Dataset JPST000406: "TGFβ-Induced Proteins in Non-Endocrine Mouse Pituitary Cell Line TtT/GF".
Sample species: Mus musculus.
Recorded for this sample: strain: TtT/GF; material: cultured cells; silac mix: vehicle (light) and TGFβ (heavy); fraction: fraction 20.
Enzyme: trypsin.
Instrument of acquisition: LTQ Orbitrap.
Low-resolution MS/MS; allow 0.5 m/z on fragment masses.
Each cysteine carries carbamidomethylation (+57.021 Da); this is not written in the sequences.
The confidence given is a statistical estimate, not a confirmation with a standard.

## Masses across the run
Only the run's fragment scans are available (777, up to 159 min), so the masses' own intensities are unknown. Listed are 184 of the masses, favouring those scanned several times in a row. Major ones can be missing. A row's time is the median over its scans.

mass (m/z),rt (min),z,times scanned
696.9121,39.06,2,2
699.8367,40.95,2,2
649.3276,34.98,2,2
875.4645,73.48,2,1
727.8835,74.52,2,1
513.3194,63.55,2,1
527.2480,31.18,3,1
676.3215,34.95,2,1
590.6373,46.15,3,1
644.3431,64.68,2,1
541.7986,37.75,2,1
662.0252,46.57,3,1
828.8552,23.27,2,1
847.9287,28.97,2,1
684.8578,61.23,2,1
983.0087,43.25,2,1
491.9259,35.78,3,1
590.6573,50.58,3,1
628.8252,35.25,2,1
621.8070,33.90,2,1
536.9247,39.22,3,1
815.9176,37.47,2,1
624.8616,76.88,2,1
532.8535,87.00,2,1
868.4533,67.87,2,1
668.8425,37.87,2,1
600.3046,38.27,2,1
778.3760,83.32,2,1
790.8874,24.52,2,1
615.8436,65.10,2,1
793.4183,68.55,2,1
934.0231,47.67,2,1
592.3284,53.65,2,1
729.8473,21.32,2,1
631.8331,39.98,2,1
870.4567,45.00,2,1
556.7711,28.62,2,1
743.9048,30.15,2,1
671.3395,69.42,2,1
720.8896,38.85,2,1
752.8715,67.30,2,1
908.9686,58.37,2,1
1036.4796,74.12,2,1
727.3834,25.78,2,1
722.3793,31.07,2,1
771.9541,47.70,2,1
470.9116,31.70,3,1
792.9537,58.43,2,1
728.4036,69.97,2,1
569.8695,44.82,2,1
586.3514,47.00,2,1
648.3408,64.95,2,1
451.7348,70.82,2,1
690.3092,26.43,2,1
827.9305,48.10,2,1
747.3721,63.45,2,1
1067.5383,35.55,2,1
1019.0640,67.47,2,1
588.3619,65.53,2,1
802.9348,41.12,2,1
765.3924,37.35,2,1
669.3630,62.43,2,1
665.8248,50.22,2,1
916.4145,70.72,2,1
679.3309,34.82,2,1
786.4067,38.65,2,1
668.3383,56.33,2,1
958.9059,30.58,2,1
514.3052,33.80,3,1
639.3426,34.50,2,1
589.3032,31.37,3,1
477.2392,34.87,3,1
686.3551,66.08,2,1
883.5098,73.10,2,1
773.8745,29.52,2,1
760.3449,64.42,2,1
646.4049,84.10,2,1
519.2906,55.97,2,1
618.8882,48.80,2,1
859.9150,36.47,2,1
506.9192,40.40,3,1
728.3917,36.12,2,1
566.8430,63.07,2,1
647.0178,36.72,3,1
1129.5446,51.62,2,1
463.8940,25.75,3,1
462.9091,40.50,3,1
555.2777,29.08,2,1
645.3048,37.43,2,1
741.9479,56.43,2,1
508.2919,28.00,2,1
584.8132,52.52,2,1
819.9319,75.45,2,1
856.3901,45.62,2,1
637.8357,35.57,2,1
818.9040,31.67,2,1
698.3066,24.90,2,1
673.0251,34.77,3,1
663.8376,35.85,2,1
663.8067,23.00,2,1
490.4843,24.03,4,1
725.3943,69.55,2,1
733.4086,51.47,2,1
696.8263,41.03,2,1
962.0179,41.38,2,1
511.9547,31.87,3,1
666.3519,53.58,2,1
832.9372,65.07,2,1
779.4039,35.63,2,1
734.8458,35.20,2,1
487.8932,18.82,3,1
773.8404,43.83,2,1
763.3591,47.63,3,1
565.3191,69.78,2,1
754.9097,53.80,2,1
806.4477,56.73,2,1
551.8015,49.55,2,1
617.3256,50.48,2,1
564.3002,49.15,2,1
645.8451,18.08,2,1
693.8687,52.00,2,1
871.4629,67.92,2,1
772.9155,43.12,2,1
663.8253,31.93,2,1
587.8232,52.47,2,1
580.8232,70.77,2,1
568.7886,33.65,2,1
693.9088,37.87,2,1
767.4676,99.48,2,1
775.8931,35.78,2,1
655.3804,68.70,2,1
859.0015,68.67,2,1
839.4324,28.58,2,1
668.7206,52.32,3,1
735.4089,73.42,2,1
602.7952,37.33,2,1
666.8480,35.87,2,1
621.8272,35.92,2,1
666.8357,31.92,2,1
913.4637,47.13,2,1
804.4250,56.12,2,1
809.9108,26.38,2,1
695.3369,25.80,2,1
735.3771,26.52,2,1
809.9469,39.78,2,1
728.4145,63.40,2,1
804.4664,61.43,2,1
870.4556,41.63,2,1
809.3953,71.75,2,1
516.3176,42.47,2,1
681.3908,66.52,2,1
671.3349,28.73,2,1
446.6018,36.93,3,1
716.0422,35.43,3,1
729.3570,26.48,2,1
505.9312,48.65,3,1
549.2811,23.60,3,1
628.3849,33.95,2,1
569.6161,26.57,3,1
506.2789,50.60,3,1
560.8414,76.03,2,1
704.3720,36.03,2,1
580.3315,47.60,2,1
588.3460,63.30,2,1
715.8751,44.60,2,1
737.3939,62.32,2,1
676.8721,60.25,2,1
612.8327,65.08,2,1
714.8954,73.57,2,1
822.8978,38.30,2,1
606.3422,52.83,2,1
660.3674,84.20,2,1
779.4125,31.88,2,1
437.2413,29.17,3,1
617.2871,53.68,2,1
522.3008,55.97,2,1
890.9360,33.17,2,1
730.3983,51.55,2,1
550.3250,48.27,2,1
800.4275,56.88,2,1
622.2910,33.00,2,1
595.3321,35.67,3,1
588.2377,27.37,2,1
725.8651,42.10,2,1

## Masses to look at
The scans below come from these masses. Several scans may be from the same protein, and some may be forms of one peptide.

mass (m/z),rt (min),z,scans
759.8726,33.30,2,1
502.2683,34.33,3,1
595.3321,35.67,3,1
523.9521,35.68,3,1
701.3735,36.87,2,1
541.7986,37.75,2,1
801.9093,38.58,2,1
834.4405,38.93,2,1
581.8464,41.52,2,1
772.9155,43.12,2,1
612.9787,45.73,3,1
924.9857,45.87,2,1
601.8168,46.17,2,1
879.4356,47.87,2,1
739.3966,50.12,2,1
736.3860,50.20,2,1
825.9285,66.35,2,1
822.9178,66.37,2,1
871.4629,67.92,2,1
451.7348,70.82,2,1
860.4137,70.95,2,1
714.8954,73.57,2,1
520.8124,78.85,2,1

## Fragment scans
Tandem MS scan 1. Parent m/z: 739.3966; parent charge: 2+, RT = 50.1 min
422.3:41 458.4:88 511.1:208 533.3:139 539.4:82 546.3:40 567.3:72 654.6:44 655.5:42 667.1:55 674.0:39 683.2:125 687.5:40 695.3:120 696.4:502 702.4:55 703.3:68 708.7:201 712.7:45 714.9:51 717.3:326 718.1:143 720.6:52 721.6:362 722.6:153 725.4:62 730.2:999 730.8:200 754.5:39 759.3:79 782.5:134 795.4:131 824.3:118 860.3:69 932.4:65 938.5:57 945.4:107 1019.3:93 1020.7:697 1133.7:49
Sequence: SSGLLPVGQQVCAR[Label:13C(6)], 30%; else anything else, 70%
Source protein: Transmembrane protein 214 (Tmem214, Q8BM55), if the peptide is right
Assignments: {"458.4": "b5+", "511.1": "y9++ or y4+", "567.3": "y10++", "654.6": "b7+", "730.2": "parent-H2O++", "824.3": "y7+", "1020.7": "y9+", "1133.7": "y10+"}

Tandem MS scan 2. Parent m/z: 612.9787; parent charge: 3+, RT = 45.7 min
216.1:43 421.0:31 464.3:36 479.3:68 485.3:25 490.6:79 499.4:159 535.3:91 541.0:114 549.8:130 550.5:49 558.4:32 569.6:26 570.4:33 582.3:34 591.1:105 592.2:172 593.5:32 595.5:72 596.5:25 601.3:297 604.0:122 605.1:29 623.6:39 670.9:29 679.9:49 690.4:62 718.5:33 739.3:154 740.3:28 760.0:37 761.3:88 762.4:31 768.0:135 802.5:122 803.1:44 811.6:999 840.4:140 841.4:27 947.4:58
Sequence: SQSVRPGADVTFICTAK, 99%
Source protein: Basement membrane-specific heparan sulfate proteoglycan core protein (Hspg2, Q05793)
Assignments: {"216.1": "b2+", "499.4": "b10++", "549.8": "b11++", "558.4": "b5+", "592.2": "y5+", "670.9": "b13-H2O++", "679.9": "b13++", "718.5": "y13++", "739.3": "y6+", "740.3": "y6+ isotope", "760.0": "b14++", "768.0": "y14++", "802.5": "y15-H2O++", "811.6": "y15++", "840.4": "y7+", "841.4": "y7+ isotope"}

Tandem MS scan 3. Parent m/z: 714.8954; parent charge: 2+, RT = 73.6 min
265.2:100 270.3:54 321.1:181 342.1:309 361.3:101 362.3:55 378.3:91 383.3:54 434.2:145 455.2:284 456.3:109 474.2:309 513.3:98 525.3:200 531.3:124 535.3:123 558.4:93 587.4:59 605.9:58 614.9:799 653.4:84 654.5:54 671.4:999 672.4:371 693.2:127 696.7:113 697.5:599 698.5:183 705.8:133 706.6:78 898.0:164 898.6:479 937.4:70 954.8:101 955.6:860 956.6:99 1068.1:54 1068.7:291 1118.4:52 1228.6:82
Sequence: SLCLGPTLIYSAK[Label:13C(6)], 99%
Source protein: Succinate dehydrogenase cytochrome b560 subunit, mitochondrial (Sdhc, Q9CZB0)
Assignments: {"361.3": "b3+", "474.2": "y4+ or b4+", "513.3": "b5-H2O+", "531.3": "b5+", "587.4": "y5+", "605.9": "y11-H2O++", "614.9": "y11++", "671.4": "y12++", "705.8": "parent-H2O++", "898.6": "y8+", "955.6": "y9+", "956.6": "y9+ isotope", "1068.7": "y10+"}

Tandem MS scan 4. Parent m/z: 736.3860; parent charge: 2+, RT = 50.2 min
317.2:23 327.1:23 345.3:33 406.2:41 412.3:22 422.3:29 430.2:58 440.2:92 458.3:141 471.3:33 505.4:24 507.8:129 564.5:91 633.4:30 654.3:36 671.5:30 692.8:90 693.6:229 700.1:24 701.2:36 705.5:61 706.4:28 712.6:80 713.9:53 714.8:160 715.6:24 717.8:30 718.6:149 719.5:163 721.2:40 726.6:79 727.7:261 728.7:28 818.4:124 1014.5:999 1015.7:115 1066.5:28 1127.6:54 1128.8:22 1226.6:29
Sequence: SSGLLPVGQQVCAR, 99%
Source protein: Transmembrane protein 214 (Tmem214, Q8BM55)
Assignments: {"317.2": "a4+", "327.1": "b4-H2O+", "345.3": "b4+", "406.2": "y3+", "430.2": "a5+", "440.2": "b5-H2O+", "458.3": "b5+", "505.4": "y4+", "507.8": "y9++", "564.5": "y10++", "633.4": "y5+", "654.3": "b7+", "692.8": "y13++", "727.7": "parent-H2O++", "818.4": "y7+", "1014.5": "y9+", "1015.7": "y9+ isotope", "1066.5": "b11+", "1127.6": "y10+", "1128.8": "y10+ isotope", "1226.6": "b12+"}

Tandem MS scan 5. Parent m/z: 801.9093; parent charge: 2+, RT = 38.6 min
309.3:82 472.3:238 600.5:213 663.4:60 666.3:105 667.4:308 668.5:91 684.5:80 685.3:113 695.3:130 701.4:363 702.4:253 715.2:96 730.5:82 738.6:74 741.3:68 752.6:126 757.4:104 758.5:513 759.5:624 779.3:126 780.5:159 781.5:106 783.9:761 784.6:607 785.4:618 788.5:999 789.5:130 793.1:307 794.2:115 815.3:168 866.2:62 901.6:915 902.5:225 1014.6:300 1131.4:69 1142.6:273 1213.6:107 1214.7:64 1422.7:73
Sequence: SSSQAQILSTQYQR[Label:13C(6)], 99%
Source protein: Golgb1 protein (Golgb1, B2RWW2)
Assignments: {"309.3": "y2+", "472.3": "y3+", "600.5": "y4+", "684.5": "y5-NH3+ or b7-H2O+", "685.3": "b7-NH3+", "701.4": "y5+", "702.4": "b7+", "715.2": "y12++", "758.5": "y13++", "788.5": "y6+", "789.5": "y6+ isotope", "793.1": "parent-H2O++", "815.3": "b8+", "901.6": "y7+", "1014.6": "y8+", "1131.4": "b11+", "1142.6": "y9+", "1213.6": "y10+", "1214.7": "y10+ isotope", "1422.7": "b13+"}

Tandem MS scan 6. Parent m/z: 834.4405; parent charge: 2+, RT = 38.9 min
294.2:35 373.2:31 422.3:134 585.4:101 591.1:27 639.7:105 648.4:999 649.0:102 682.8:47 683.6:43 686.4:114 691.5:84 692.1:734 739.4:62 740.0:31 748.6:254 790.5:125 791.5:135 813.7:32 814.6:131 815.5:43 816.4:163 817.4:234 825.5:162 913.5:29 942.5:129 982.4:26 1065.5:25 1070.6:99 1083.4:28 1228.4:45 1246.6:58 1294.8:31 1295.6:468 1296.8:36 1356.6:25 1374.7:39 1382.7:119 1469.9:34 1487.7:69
Sequence: TALSPQQQQTYGAIR[Label:13C(6)], 99%
Source protein: Mechanosensitive cation channel TMEM63A (Tmem63a, Q91YT8)
Assignments: {"294.2": "y2+", "373.2": "b4+", "422.3": "y4+", "585.4": "y5+", "648.4": "y11++", "682.8": "y12-H2O++", "686.4": "y6+", "692.1": "y12++", "739.4": "y13-H2O++", "748.6": "y13++", "814.6": "y7+", "815.5": "y7+ isotope", "825.5": "parent-H2O++", "942.5": "y8+", "982.4": "b9+", "1065.5": "b10-H2O+", "1070.6": "y9+", "1083.4": "b10+", "1246.6": "b11+", "1295.6": "y11+", "1356.6": "b13-H2O+", "1374.7": "b13+", "1382.7": "y12+", "1487.7": "b14+"}

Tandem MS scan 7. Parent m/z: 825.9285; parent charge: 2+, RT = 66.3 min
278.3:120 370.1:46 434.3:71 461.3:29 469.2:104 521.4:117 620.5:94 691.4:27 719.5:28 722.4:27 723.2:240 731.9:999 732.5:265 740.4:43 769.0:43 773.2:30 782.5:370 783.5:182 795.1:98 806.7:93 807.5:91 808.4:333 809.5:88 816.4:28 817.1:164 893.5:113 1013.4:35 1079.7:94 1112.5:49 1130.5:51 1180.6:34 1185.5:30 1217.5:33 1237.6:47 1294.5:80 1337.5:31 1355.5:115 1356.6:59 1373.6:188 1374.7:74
Sequence: TSPAGGTWSSVVSGVPR[Label:13C(6)], 99%
Source protein: Ataxin-2 (Atxn2, O70305)
Assignments: {"278.3": "y2+", "434.3": "y4+", "521.4": "y5+", "620.5": "y6+", "719.5": "y7+", "723.2": "y15-H2O++", "731.9": "y15++", "740.4": "b8-H2O+", "806.7": "y8+", "817.1": "parent-H2O++", "893.5": "y9+", "1013.4": "b11-H2O+", "1079.7": "y10+", "1112.5": "b12-H2O+", "1130.5": "b12+", "1180.6": "y11+", "1217.5": "b13+", "1237.6": "y12+", "1294.5": "y13+", "1355.5": "b15-H2O+", "1356.6": "b15-H2O+ isotope", "1373.6": "b15+", "1374.7": "b15+ isotope"}

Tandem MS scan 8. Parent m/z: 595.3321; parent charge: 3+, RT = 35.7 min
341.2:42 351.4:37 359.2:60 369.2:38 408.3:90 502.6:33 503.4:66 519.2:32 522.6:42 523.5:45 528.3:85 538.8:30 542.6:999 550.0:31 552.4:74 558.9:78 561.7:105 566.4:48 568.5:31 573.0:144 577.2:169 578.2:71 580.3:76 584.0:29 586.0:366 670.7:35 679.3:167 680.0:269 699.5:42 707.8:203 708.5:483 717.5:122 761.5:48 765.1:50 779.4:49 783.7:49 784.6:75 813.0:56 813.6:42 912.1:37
Sequence: TGPIGPQGAPGK[Label:13C(6)]PGPDGLR[Label:13C(6)], 99%
Source protein: Collagen alpha-1(V) chain (Col5a1, O88207)
Assignments: {"369.2": "b4+", "408.3": "b5-H2O+", "503.4": "y10++", "523.5": "b6+", "542.6": "y17+++", "561.7": "y18+++", "680.0": "y14++", "708.5": "y15++ or b8+", "717.5": "y7+", "765.1": "y16++", "779.4": "b9+", "813.6": "y17++"}

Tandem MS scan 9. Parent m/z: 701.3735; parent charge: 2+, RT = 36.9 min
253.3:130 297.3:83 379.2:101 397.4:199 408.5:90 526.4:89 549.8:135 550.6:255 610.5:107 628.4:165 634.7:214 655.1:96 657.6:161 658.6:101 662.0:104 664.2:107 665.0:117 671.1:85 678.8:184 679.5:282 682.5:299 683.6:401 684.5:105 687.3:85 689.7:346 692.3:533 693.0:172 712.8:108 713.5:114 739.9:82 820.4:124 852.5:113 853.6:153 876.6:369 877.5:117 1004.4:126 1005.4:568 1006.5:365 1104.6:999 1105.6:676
Sequence: YK[Label:13C(6)]VEYYPVSGGK[Label:13C(6)], 80%; else anything else, 20%
Source protein: Collagen alpha-1(XII) chain (Col12a1, Q60847), if the peptide is right
Assignments: {"379.2": "b3-H2O+", "397.4": "b3+", "526.4": "b4+", "550.6": "y6+", "689.7": "b5+", "692.3": "parent-H2O++", "713.5": "y7+", "852.5": "b6+", "876.6": "y8+", "877.5": "y8+ isotope", "1005.4": "y9+", "1006.5": "y9+ isotope", "1104.6": "y10+", "1105.6": "y10+ isotope"}

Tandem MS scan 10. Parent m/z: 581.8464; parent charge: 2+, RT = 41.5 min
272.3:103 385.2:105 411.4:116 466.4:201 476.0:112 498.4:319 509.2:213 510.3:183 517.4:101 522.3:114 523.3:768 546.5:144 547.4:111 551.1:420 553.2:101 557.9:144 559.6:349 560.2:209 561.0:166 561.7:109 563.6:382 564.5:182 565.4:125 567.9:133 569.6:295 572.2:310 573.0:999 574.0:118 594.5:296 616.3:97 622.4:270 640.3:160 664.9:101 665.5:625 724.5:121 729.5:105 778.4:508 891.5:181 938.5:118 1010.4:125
Sequence: TGLLIAAGGGGAAK[Label:13C(6)], 99%
Source protein: Guanine nucleotide-exchange factor SEC12 (Preb, Q9WUQ2)
Assignments: {"272.3": "b3+", "385.2": "b4+", "466.4": "y6+", "498.4": "b5+", "523.3": "y7+", "569.6": "b6+", "573.0": "parent-H2O++", "594.5": "y8+", "622.4": "b7-H2O+", "640.3": "b7+", "665.5": "y9+", "778.4": "y10+", "891.5": "y11+", "1010.4": "b13+"}

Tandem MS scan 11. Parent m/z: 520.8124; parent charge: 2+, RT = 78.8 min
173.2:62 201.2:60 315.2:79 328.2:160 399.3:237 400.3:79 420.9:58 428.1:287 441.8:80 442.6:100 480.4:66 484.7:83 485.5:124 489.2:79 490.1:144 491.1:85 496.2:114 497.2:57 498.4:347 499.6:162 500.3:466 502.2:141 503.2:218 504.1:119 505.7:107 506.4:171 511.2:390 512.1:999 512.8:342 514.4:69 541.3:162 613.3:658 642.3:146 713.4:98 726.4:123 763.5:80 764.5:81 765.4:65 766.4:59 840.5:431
Sequence: SLNILTAFR[Label:13C(6)], 99%
Source protein: Endoplasmic reticulum resident protein 29 (Erp29, P57759)
Assignments: {"173.2": "a2+", "201.2": "b2+", "315.2": "b3+", "328.2": "y2+", "399.3": "y3+", "420.9": "y7++", "428.1": "b4+", "500.3": "y4+", "512.1": "parent-H2O++", "541.3": "b5+", "613.3": "y5+", "642.3": "b6+", "713.4": "b7+", "726.4": "y6+", "840.5": "y7+"}

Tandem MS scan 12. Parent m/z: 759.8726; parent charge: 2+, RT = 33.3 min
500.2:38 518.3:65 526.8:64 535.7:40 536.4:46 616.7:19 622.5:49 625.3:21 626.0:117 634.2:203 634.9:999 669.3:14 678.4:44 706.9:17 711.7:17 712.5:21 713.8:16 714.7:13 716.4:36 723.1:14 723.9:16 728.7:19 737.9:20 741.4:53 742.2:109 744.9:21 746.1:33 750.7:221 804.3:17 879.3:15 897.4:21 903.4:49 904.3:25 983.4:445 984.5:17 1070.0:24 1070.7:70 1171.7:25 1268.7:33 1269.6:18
Sequence: YSPTSPTYSPTSPK[Label:13C(6)], 99%
Source protein: DNA-directed RNA polymerase II subunit RPB1 (Polr2a, P08775)
Assignments: {"536.4": "b5+", "622.5": "y6+", "626.0": "y12-H2O++", "634.9": "y12++", "678.4": "y13++", "716.4": "b7-H2O+", "750.7": "parent-H2O++", "897.4": "b8+", "983.4": "y9+", "1070.7": "y10+", "1171.7": "y11+", "1268.7": "y12+"}

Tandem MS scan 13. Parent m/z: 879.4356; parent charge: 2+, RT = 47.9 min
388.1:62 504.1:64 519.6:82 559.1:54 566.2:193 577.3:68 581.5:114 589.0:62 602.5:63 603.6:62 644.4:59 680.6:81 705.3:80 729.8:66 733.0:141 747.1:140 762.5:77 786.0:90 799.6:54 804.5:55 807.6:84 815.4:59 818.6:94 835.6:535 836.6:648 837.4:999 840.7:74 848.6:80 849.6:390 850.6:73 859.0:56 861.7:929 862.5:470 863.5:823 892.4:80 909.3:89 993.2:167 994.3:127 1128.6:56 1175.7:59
Sequence: SYVVAGSTGSPSVSYYK[Label:13C(6)], 70%; else anything else, 30%
Source protein: Phosphoinositide 3-kinase regulatory subunit 4 (Pik3r4, Q8VD65), if the peptide is right
Assignments: {"559.1": "b6-H2O+", "566.2": "y4+", "577.3": "b6+", "705.3": "y14++", "747.1": "b8-H2O+", "835.6": "y16++", "849.6": "y7+", "850.6": "y7+ isotope", "909.3": "b10+", "993.2": "y9+", "994.3": "y9+ isotope"}

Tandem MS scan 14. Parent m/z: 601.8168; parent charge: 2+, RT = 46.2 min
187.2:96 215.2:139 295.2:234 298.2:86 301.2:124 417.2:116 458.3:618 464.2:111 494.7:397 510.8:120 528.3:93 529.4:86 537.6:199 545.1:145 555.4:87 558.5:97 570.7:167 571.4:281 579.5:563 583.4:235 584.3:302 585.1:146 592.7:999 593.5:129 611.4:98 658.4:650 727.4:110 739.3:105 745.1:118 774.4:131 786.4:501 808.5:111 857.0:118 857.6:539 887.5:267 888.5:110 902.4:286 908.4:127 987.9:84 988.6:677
Sequence: TLMAQSIYGGR[Label:13C(6)], 99%
Source protein: Cytoplasmic dynein 1 heavy chain 1 (Dync1h1, Q9JHU4)
Assignments: {"187.2": "a2+", "215.2": "b2+", "295.2": "y3+", "417.2": "b4+", "458.3": "y4+", "494.7": "y9++", "528.3": "b5-NH3+", "571.4": "y5+", "592.7": "parent-H2O++", "658.4": "y6+", "727.4": "b7-H2O+", "786.4": "y7+", "857.6": "y8+", "908.4": "b8+", "988.6": "y9+"}

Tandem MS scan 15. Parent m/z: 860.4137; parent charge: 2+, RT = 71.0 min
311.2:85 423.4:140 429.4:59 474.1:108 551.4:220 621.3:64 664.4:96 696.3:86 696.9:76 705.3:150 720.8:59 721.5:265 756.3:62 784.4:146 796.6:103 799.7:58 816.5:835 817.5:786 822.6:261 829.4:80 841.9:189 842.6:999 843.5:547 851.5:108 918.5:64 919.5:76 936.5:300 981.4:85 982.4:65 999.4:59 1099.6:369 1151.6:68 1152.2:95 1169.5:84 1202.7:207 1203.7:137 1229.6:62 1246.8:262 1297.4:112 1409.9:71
Sequence: YFYFYNTGLQNQR[Label:13C(6)], 99%
Source protein: Prolyl endopeptidase (Prep, Q9QUR6)
Assignments: {"311.2": "b2+", "423.4": "y3+", "474.1": "b3+", "551.4": "y4+", "621.3": "b4+", "664.4": "y5+", "705.3": "y11++", "721.5": "y6+", "756.3": "a5+", "784.4": "b5+", "822.6": "y7+", "851.5": "parent-H2O++", "918.5": "y8-H2O+", "919.5": "y8-NH3+", "936.5": "y8+", "981.4": "b7-H2O+", "999.4": "b7+", "1099.6": "y9+", "1151.6": "b9-H2O+", "1169.5": "b9+", "1229.6": "y10-NH3+", "1246.8": "y10+", "1409.9": "y11+"}

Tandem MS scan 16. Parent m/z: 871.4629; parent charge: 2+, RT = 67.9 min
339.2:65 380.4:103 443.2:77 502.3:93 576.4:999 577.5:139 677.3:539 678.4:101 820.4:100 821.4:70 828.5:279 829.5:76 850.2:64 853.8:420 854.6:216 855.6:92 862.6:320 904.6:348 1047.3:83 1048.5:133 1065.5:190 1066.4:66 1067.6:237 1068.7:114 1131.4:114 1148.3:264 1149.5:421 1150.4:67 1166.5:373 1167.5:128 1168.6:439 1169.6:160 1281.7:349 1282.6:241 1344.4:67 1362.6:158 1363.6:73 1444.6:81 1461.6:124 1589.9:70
Sequence: CNSVLTYNLTPVVQK[Label:13C(6)], 99%
Source protein: Lysosome-associated membrane glycoprotein 2 (Lamp2, P17047)
Assignments: {"380.4": "y3+", "443.2": "b4-H2O+", "576.4": "y5+", "577.5": "y5+ isotope", "677.3": "y6+", "678.4": "y6+ isotope", "820.4": "b7-H2O+", "862.6": "parent-H2O++", "904.6": "y8+", "1047.3": "b9-H2O+", "1048.5": "b9-NH3+", "1065.5": "b9+", "1066.4": "b9+ isotope", "1067.6": "y9+", "1068.7": "y9+ isotope", "1148.3": "b10-H2O+", "1149.5": "b10-NH3+", "1150.4": "b10-NH3+ isotope", "1166.5": "b10+", "1167.5": "b10+ isotope", "1168.6": "y10+", "1169.6": "y10+ isotope", "1281.7": "y11+", "1282.6": "y11+ isotope", "1344.4": "b12-H2O+", "1362.6": "b12+", "1363.6": "b12+ isotope", "1444.6": "b13-NH3+", "1461.6": "b13+", "1589.9": "b14+"}

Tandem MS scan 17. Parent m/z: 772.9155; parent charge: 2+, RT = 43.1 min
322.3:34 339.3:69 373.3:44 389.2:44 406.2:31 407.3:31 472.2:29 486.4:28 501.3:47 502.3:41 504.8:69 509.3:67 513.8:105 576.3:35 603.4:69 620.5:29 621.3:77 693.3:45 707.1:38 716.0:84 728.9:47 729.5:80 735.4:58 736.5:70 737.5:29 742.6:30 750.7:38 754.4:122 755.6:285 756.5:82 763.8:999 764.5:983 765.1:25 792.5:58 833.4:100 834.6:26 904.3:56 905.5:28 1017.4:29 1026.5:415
Sequence: QYNIPHGPIVGSTR[Label:13C(6)], 55%; else anything else, 45%
Source protein: Emerin (Emd, O08579), if the peptide is right
Assignments: {"389.2": "b3-NH3+", "406.2": "b3+", "501.3": "b4-H2O+", "513.8": "y10++", "621.3": "y6-NH3+", "763.8": "parent-H2O++", "1026.5": "y10+"}

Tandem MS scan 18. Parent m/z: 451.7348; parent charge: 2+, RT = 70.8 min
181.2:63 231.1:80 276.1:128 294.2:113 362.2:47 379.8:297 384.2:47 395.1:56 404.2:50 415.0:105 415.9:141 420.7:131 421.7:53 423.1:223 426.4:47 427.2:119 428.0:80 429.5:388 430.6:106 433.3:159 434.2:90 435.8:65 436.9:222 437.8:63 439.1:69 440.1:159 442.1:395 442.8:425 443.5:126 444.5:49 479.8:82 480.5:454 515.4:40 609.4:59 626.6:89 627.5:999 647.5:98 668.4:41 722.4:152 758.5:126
Sequence: SGMFWLR[Label:13C(6)], 99%
Source protein: Cytochrome b-c1 complex subunit 1, mitochondrial (Uqcrc1, Q9CZ13)
Assignments: {"181.2": "y1+", "276.1": "b3+", "294.2": "y2+", "379.8": "y5++", "395.1": "a4+", "423.1": "b4+", "442.8": "parent-H2O++", "480.5": "y3+", "627.5": "y4+", "722.4": "b6+", "758.5": "y5+"}

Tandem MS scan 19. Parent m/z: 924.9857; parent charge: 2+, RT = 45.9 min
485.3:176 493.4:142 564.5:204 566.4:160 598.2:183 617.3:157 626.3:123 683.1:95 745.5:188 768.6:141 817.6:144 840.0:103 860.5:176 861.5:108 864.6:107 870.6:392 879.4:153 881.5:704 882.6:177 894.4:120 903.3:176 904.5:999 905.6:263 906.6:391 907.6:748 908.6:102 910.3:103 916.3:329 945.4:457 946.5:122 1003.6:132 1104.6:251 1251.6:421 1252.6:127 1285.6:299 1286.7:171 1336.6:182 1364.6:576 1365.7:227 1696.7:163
Sequence: SQSVR[Label:13C(6)]PGADVTFICTAK[Label:13C(6)], 99%
Source protein: Basement membrane-specific heparan sulfate proteoglycan core protein (Hspg2, Q05793)
Assignments: {"485.3": "y4+", "564.5": "b5+", "566.4": "y10++", "598.2": "y5+", "626.3": "b12++", "745.5": "y6+", "817.6": "y15++", "881.5": "y16++", "904.5": "b9+", "905.6": "b9+ isotope", "916.3": "parent-H2O++", "945.4": "y8+", "946.5": "y8+ isotope", "1003.6": "b10+", "1104.6": "b11+", "1251.6": "b12+", "1252.6": "b12+ isotope", "1285.6": "y12+", "1286.7": "y12+ isotope", "1336.6": "a13+", "1364.6": "b13+", "1365.7": "b13+ isotope", "1696.7": "b16+"}

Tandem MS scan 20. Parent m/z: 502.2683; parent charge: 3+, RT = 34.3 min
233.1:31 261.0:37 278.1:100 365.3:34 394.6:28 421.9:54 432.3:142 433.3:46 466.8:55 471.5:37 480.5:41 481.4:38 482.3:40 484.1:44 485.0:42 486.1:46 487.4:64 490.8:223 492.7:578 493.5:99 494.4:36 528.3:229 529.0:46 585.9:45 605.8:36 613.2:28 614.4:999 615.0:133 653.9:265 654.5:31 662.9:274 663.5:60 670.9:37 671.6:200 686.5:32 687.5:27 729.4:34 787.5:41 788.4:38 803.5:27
Sequence: YNGDNVIYK[Label:13C(6)]PPGR[Label:13C(6)], 99%
Source protein: Endoplasmic reticulum resident protein 44 (Erp44, Q9D1Q6)
Assignments: {"278.1": "b2+", "365.3": "y6++", "421.9": "y7++", "432.3": "y4+", "433.3": "y4+ isotope", "471.5": "y8++", "528.3": "y9++ or b9-H2O++", "614.4": "y11++", "653.9": "b12-H2O++", "671.6": "y12++", "729.4": "y6+"}

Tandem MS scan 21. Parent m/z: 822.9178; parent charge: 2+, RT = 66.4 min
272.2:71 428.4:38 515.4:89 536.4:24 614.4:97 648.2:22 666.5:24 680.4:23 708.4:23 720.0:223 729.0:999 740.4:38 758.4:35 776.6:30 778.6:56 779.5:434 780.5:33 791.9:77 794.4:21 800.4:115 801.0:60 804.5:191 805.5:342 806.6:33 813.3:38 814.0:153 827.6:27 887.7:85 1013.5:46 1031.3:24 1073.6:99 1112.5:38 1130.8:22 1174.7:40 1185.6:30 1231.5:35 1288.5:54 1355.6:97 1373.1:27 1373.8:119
Relative to scan 7, the neutral mass is about 6.02 Da lighter. Shared peaks include that scan's b15+. Shifted by that mass: that scan's y2+ to 272.2, y4+ to 428.4, y5+ to 515.4, y6+ to 614.4, y8+ to 800.4.
Sequence: TSPAGGTWSSVVSGVPR, 99%
Source protein: Ataxin-2 (Atxn2, O70305)
Assignments: {"272.2": "y2+", "428.4": "y4+", "515.4": "y5+", "614.4": "y6+", "680.4": "y14++", "720.0": "y15-H2O++", "729.0": "y15++", "740.4": "b8-H2O+", "758.4": "b8+", "800.4": "y8+", "814.0": "parent-H2O++", "827.6": "b9-H2O+", "887.7": "y9+", "1013.5": "b11-H2O+", "1073.6": "y10+", "1112.5": "b12-H2O+", "1174.7": "y11+", "1355.6": "b15-H2O+", "1373.8": "b15+"}

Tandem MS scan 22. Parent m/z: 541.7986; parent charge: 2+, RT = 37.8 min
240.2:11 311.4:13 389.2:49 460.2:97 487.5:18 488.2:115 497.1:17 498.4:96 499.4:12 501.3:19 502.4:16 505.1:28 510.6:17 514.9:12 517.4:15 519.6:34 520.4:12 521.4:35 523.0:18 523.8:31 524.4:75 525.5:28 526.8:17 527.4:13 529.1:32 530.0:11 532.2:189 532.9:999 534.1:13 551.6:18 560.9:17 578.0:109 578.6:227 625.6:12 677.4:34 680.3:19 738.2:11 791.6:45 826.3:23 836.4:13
Sequence: QYNVGPLASK[Label:13C(6)], 99%
Source protein: Fibronectin (Fn1, P11276)
Assignments: {"389.2": "b3-NH3+", "488.2": "b4-NH3+", "505.1": "b4+", "521.4": "y5+", "532.9": "parent-H2O++", "578.6": "y6+", "677.4": "y7+", "791.6": "y8+", "826.3": "b8-NH3+"}

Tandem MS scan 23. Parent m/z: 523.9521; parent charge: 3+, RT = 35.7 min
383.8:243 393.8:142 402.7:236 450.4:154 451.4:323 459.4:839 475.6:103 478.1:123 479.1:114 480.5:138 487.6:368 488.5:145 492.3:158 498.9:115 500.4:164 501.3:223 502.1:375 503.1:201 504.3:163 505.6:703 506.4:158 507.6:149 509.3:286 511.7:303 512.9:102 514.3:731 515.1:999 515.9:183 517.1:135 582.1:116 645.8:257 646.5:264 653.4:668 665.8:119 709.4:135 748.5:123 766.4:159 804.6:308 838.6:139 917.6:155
Sequence: R[Label:13C(6)]PISADSAIMNPASK[Label:13C(6)], 75%; else anything else, 25%
Source protein: Clathrin heavy chain 1 (Cltc, Q68FD5), if the peptide is right
Assignments: {"383.8": "y7++", "402.7": "b8++", "459.4": "b9++", "582.1": "b11++", "646.5": "b6+", "653.4": "y6+", "709.4": "b14++", "766.4": "y7+", "804.6": "b8+", "917.6": "b9+"}

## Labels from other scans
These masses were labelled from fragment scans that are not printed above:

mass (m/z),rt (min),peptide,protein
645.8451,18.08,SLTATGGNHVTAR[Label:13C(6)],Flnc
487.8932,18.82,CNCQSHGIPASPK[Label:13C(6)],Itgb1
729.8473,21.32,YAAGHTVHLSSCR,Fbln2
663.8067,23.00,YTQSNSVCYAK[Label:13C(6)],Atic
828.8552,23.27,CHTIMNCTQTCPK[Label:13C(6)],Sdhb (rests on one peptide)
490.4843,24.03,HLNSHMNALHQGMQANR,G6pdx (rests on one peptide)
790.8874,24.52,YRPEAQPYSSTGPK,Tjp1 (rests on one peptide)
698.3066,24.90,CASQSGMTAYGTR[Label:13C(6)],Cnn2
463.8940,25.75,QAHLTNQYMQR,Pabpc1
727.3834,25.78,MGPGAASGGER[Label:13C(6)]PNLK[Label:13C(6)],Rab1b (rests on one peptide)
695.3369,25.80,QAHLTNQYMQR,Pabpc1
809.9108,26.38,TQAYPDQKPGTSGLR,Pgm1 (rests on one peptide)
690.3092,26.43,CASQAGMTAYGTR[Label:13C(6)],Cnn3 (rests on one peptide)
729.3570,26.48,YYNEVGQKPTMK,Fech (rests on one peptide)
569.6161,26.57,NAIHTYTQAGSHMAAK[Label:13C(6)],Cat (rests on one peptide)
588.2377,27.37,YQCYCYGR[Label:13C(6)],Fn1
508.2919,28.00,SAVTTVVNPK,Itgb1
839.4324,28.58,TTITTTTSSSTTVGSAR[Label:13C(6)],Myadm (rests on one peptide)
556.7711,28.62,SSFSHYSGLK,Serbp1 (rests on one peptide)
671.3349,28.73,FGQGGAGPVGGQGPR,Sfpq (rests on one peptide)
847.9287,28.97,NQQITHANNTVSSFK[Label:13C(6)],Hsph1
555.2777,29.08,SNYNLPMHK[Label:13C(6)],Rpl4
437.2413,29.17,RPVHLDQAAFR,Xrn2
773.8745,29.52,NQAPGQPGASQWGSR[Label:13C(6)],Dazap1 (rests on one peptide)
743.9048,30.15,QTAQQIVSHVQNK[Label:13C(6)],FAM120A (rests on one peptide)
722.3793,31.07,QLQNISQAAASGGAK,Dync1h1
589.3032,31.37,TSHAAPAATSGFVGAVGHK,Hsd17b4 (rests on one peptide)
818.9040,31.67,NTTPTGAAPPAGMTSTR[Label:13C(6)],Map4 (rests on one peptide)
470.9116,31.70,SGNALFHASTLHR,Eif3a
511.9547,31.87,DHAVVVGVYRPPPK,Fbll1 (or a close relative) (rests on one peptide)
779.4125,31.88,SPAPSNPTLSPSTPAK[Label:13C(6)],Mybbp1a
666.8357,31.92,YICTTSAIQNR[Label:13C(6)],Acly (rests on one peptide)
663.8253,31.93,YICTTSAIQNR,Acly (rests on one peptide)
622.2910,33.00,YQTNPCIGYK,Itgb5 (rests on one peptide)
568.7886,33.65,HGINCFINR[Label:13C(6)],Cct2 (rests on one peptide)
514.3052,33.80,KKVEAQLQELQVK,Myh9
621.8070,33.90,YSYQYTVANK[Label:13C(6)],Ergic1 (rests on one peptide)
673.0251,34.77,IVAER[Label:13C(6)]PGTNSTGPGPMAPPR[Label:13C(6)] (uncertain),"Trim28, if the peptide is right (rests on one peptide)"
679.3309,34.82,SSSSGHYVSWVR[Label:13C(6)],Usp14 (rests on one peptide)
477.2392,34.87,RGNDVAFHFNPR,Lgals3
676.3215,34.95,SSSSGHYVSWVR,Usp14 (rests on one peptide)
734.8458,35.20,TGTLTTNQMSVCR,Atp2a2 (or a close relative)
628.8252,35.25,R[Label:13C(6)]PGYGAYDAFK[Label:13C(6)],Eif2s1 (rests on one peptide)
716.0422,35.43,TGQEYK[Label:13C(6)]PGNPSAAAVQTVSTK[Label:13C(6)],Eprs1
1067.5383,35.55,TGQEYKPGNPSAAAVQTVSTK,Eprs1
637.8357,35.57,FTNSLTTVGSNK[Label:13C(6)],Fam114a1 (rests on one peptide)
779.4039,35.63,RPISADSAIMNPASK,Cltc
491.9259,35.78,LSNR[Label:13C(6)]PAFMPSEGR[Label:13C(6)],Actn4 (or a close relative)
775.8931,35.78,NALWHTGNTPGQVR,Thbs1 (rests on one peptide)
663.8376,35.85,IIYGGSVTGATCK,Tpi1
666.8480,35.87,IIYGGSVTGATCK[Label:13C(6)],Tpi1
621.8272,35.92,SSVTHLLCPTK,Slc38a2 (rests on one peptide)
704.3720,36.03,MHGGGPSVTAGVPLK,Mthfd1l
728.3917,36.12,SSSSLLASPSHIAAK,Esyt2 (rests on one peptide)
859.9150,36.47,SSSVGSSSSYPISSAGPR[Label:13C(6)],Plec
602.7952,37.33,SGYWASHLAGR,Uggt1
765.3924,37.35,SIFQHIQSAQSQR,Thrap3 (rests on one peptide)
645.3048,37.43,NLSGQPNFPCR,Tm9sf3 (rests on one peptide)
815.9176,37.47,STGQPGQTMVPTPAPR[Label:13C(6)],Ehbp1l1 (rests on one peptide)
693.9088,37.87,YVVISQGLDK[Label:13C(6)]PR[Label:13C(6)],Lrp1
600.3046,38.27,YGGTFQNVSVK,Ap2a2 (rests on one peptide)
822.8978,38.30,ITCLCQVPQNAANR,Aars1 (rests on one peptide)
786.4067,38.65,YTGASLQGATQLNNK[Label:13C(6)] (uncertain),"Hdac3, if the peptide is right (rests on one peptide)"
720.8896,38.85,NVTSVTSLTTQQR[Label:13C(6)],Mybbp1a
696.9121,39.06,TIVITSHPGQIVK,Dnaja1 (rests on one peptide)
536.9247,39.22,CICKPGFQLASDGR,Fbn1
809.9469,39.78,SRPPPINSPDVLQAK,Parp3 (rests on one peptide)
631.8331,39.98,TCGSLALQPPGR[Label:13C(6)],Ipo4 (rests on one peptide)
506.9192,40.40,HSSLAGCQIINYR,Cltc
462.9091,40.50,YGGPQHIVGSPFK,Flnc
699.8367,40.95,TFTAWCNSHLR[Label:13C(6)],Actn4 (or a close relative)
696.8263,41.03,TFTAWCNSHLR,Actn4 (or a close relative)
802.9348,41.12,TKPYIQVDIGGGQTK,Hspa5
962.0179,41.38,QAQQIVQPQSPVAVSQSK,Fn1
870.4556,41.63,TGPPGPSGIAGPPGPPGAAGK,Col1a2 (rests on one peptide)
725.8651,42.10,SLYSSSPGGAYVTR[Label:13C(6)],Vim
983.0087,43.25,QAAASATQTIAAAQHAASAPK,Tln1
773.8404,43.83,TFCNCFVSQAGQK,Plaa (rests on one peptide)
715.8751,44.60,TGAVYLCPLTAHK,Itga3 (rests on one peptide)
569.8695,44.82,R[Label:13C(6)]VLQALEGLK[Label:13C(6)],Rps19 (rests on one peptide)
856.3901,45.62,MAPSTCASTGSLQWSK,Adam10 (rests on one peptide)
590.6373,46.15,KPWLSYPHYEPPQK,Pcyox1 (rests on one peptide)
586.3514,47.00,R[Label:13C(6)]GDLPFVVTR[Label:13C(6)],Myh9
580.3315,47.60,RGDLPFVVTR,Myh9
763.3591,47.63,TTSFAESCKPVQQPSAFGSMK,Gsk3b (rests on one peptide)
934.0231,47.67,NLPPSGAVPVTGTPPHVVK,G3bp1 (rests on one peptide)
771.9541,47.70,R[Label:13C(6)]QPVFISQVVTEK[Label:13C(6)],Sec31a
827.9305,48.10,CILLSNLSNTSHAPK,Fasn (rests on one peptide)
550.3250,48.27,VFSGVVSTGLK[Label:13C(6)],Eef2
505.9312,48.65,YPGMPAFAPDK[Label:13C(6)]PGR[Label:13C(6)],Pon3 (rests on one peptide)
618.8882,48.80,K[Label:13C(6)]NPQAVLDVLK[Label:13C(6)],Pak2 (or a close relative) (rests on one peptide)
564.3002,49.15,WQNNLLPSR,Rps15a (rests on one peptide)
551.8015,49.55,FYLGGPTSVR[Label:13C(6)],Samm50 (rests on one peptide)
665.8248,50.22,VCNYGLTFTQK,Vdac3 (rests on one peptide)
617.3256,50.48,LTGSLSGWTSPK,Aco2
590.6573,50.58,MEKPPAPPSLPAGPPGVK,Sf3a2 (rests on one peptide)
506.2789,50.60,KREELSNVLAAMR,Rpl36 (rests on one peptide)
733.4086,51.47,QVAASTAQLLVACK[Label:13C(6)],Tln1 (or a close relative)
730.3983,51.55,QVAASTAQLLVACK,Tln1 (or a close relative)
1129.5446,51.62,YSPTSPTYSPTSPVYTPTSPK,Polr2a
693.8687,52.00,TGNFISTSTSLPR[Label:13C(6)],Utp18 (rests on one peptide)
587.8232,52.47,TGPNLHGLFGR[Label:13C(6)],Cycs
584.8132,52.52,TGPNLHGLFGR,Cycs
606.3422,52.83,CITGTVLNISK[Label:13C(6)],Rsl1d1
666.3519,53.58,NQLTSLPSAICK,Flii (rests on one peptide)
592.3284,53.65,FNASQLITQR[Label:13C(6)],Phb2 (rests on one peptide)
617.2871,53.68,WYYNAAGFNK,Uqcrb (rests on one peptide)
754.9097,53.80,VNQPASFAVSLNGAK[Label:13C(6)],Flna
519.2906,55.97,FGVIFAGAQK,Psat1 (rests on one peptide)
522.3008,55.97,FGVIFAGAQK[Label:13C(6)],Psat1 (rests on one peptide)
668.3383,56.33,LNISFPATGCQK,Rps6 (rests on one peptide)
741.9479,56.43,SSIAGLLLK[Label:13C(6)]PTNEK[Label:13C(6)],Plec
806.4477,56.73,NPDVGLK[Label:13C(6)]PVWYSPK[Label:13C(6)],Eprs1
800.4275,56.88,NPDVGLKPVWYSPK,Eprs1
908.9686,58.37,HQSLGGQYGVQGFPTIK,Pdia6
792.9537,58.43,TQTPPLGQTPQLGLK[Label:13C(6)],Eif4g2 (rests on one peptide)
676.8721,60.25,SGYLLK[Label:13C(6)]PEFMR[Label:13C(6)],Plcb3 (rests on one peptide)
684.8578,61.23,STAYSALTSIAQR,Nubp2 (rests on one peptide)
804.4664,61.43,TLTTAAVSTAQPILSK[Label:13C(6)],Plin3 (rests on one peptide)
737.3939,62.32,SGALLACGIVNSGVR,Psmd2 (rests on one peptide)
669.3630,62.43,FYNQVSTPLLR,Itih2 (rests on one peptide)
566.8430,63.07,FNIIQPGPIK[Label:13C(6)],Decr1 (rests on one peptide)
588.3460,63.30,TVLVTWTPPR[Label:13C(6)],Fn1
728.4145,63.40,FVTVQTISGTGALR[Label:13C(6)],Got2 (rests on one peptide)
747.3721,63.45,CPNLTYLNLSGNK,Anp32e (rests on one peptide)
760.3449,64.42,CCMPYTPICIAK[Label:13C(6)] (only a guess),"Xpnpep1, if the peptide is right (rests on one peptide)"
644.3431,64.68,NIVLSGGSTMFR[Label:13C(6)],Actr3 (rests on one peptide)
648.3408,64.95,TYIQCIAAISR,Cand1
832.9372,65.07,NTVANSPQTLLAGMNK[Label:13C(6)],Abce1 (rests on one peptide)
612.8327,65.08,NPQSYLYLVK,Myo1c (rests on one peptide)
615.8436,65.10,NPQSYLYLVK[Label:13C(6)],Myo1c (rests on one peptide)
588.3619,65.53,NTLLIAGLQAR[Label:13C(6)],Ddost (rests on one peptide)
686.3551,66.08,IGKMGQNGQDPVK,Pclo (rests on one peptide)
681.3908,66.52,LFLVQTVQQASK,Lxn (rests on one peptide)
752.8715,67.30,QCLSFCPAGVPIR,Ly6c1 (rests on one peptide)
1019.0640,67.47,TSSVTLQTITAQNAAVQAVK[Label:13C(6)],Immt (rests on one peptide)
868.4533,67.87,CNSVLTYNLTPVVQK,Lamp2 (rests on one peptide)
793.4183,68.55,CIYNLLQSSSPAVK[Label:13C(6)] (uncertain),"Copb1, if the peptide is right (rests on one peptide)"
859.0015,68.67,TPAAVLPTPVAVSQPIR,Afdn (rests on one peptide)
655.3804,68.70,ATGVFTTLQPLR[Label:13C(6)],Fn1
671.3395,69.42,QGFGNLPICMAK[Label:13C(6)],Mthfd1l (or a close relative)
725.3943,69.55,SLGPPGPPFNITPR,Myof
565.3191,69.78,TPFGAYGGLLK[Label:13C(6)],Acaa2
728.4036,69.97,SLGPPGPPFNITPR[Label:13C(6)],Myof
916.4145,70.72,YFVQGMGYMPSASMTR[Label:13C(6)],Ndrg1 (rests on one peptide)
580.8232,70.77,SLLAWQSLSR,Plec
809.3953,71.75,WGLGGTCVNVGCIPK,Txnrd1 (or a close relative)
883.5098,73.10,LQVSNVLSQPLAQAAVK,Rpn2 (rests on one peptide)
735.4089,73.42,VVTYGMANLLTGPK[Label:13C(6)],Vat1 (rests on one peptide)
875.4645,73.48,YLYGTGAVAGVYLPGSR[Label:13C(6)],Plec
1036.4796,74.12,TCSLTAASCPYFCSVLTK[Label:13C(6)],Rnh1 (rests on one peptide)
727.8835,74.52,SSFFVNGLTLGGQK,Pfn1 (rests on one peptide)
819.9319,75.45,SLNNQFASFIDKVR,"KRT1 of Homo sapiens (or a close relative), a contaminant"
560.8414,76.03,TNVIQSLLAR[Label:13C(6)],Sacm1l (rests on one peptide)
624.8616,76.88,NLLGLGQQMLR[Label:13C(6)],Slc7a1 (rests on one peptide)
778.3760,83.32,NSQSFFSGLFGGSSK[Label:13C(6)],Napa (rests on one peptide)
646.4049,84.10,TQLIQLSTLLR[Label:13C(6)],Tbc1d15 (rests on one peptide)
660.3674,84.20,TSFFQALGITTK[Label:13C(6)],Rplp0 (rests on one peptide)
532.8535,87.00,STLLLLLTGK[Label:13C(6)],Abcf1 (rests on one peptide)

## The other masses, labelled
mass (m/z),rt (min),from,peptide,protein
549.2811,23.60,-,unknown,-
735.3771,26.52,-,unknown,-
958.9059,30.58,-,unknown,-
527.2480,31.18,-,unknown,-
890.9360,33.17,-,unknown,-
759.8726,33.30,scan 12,YSPTSPTYSPTSPK[Label:13C(6)],Polr2a
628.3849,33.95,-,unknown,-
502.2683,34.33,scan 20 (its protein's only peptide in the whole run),YNGDNVIYK[Label:13C(6)]PPGR[Label:13C(6)],Erp44 (rests on one peptide)
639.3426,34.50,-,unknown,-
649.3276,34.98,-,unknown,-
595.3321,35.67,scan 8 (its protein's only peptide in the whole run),TGPIGPQGAPGK[Label:13C(6)]PGPDGLR[Label:13C(6)],Col5a1 (rests on one peptide)
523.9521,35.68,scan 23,R[Label:13C(6)]PISADSAIMNPASK[Label:13C(6)] (uncertain),"Cltc, if the peptide is right"
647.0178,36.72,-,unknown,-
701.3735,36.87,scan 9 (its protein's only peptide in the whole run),YK[Label:13C(6)]VEYYPVSGGK[Label:13C(6)] (uncertain),"Col12a1, if the peptide is right (rests on one peptide)"
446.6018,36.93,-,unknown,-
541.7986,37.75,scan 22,QYNVGPLASK[Label:13C(6)],Fn1
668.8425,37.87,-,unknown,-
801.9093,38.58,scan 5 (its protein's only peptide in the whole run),SSSQAQILSTQYQR[Label:13C(6)],Golgb1 (rests on one peptide)
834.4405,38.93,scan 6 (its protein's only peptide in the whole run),TALSPQQQQTYGAIR[Label:13C(6)],Tmem63a (rests on one peptide)
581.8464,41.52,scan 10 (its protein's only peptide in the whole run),TGLLIAAGGGGAAK[Label:13C(6)],Preb (rests on one peptide)
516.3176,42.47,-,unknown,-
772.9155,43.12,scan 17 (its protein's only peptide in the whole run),QYNIPHGPIVGSTR[Label:13C(6)] (uncertain),"Emd, if the peptide is right (rests on one peptide)"
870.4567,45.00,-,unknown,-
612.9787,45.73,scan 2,SQSVRPGADVTFICTAK,Hspg2
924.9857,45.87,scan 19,SQSVR[Label:13C(6)]PGADVTFICTAK[Label:13C(6)],Hspg2
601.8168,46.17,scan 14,TLMAQSIYGGR[Label:13C(6)],Dync1h1
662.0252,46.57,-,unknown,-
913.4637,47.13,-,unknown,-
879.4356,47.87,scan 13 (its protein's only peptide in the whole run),SYVVAGSTGSPSVSYYK[Label:13C(6)] (uncertain),"Pik3r4, if the peptide is right (rests on one peptide)"
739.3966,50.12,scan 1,SSGLLPVGQQVCAR[Label:13C(6)] (only a guess),"Tmem214, if the peptide is right"
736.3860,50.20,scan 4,SSGLLPVGQQVCAR,Tmem214
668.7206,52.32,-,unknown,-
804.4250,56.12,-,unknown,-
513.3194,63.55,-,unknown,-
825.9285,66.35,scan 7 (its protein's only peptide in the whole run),TSPAGGTWSSVVSGVPR[Label:13C(6)],Atxn2 (rests on one peptide)
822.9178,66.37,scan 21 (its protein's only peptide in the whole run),TSPAGGTWSSVVSGVPR,Atxn2 (rests on one peptide)
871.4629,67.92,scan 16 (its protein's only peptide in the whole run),CNSVLTYNLTPVVQK[Label:13C(6)],Lamp2 (rests on one peptide)
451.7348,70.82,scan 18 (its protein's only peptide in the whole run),SGMFWLR[Label:13C(6)],Uqcrc1 (rests on one peptide)
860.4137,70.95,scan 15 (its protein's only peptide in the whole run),YFYFYNTGLQNQR[Label:13C(6)],Prep (rests on one peptide)
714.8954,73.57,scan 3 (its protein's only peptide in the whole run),SLCLGPTLIYSAK[Label:13C(6)],Sdhc (rests on one peptide)
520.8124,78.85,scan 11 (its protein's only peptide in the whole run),SLNILTAFR[Label:13C(6)],Erp29 (rests on one peptide)
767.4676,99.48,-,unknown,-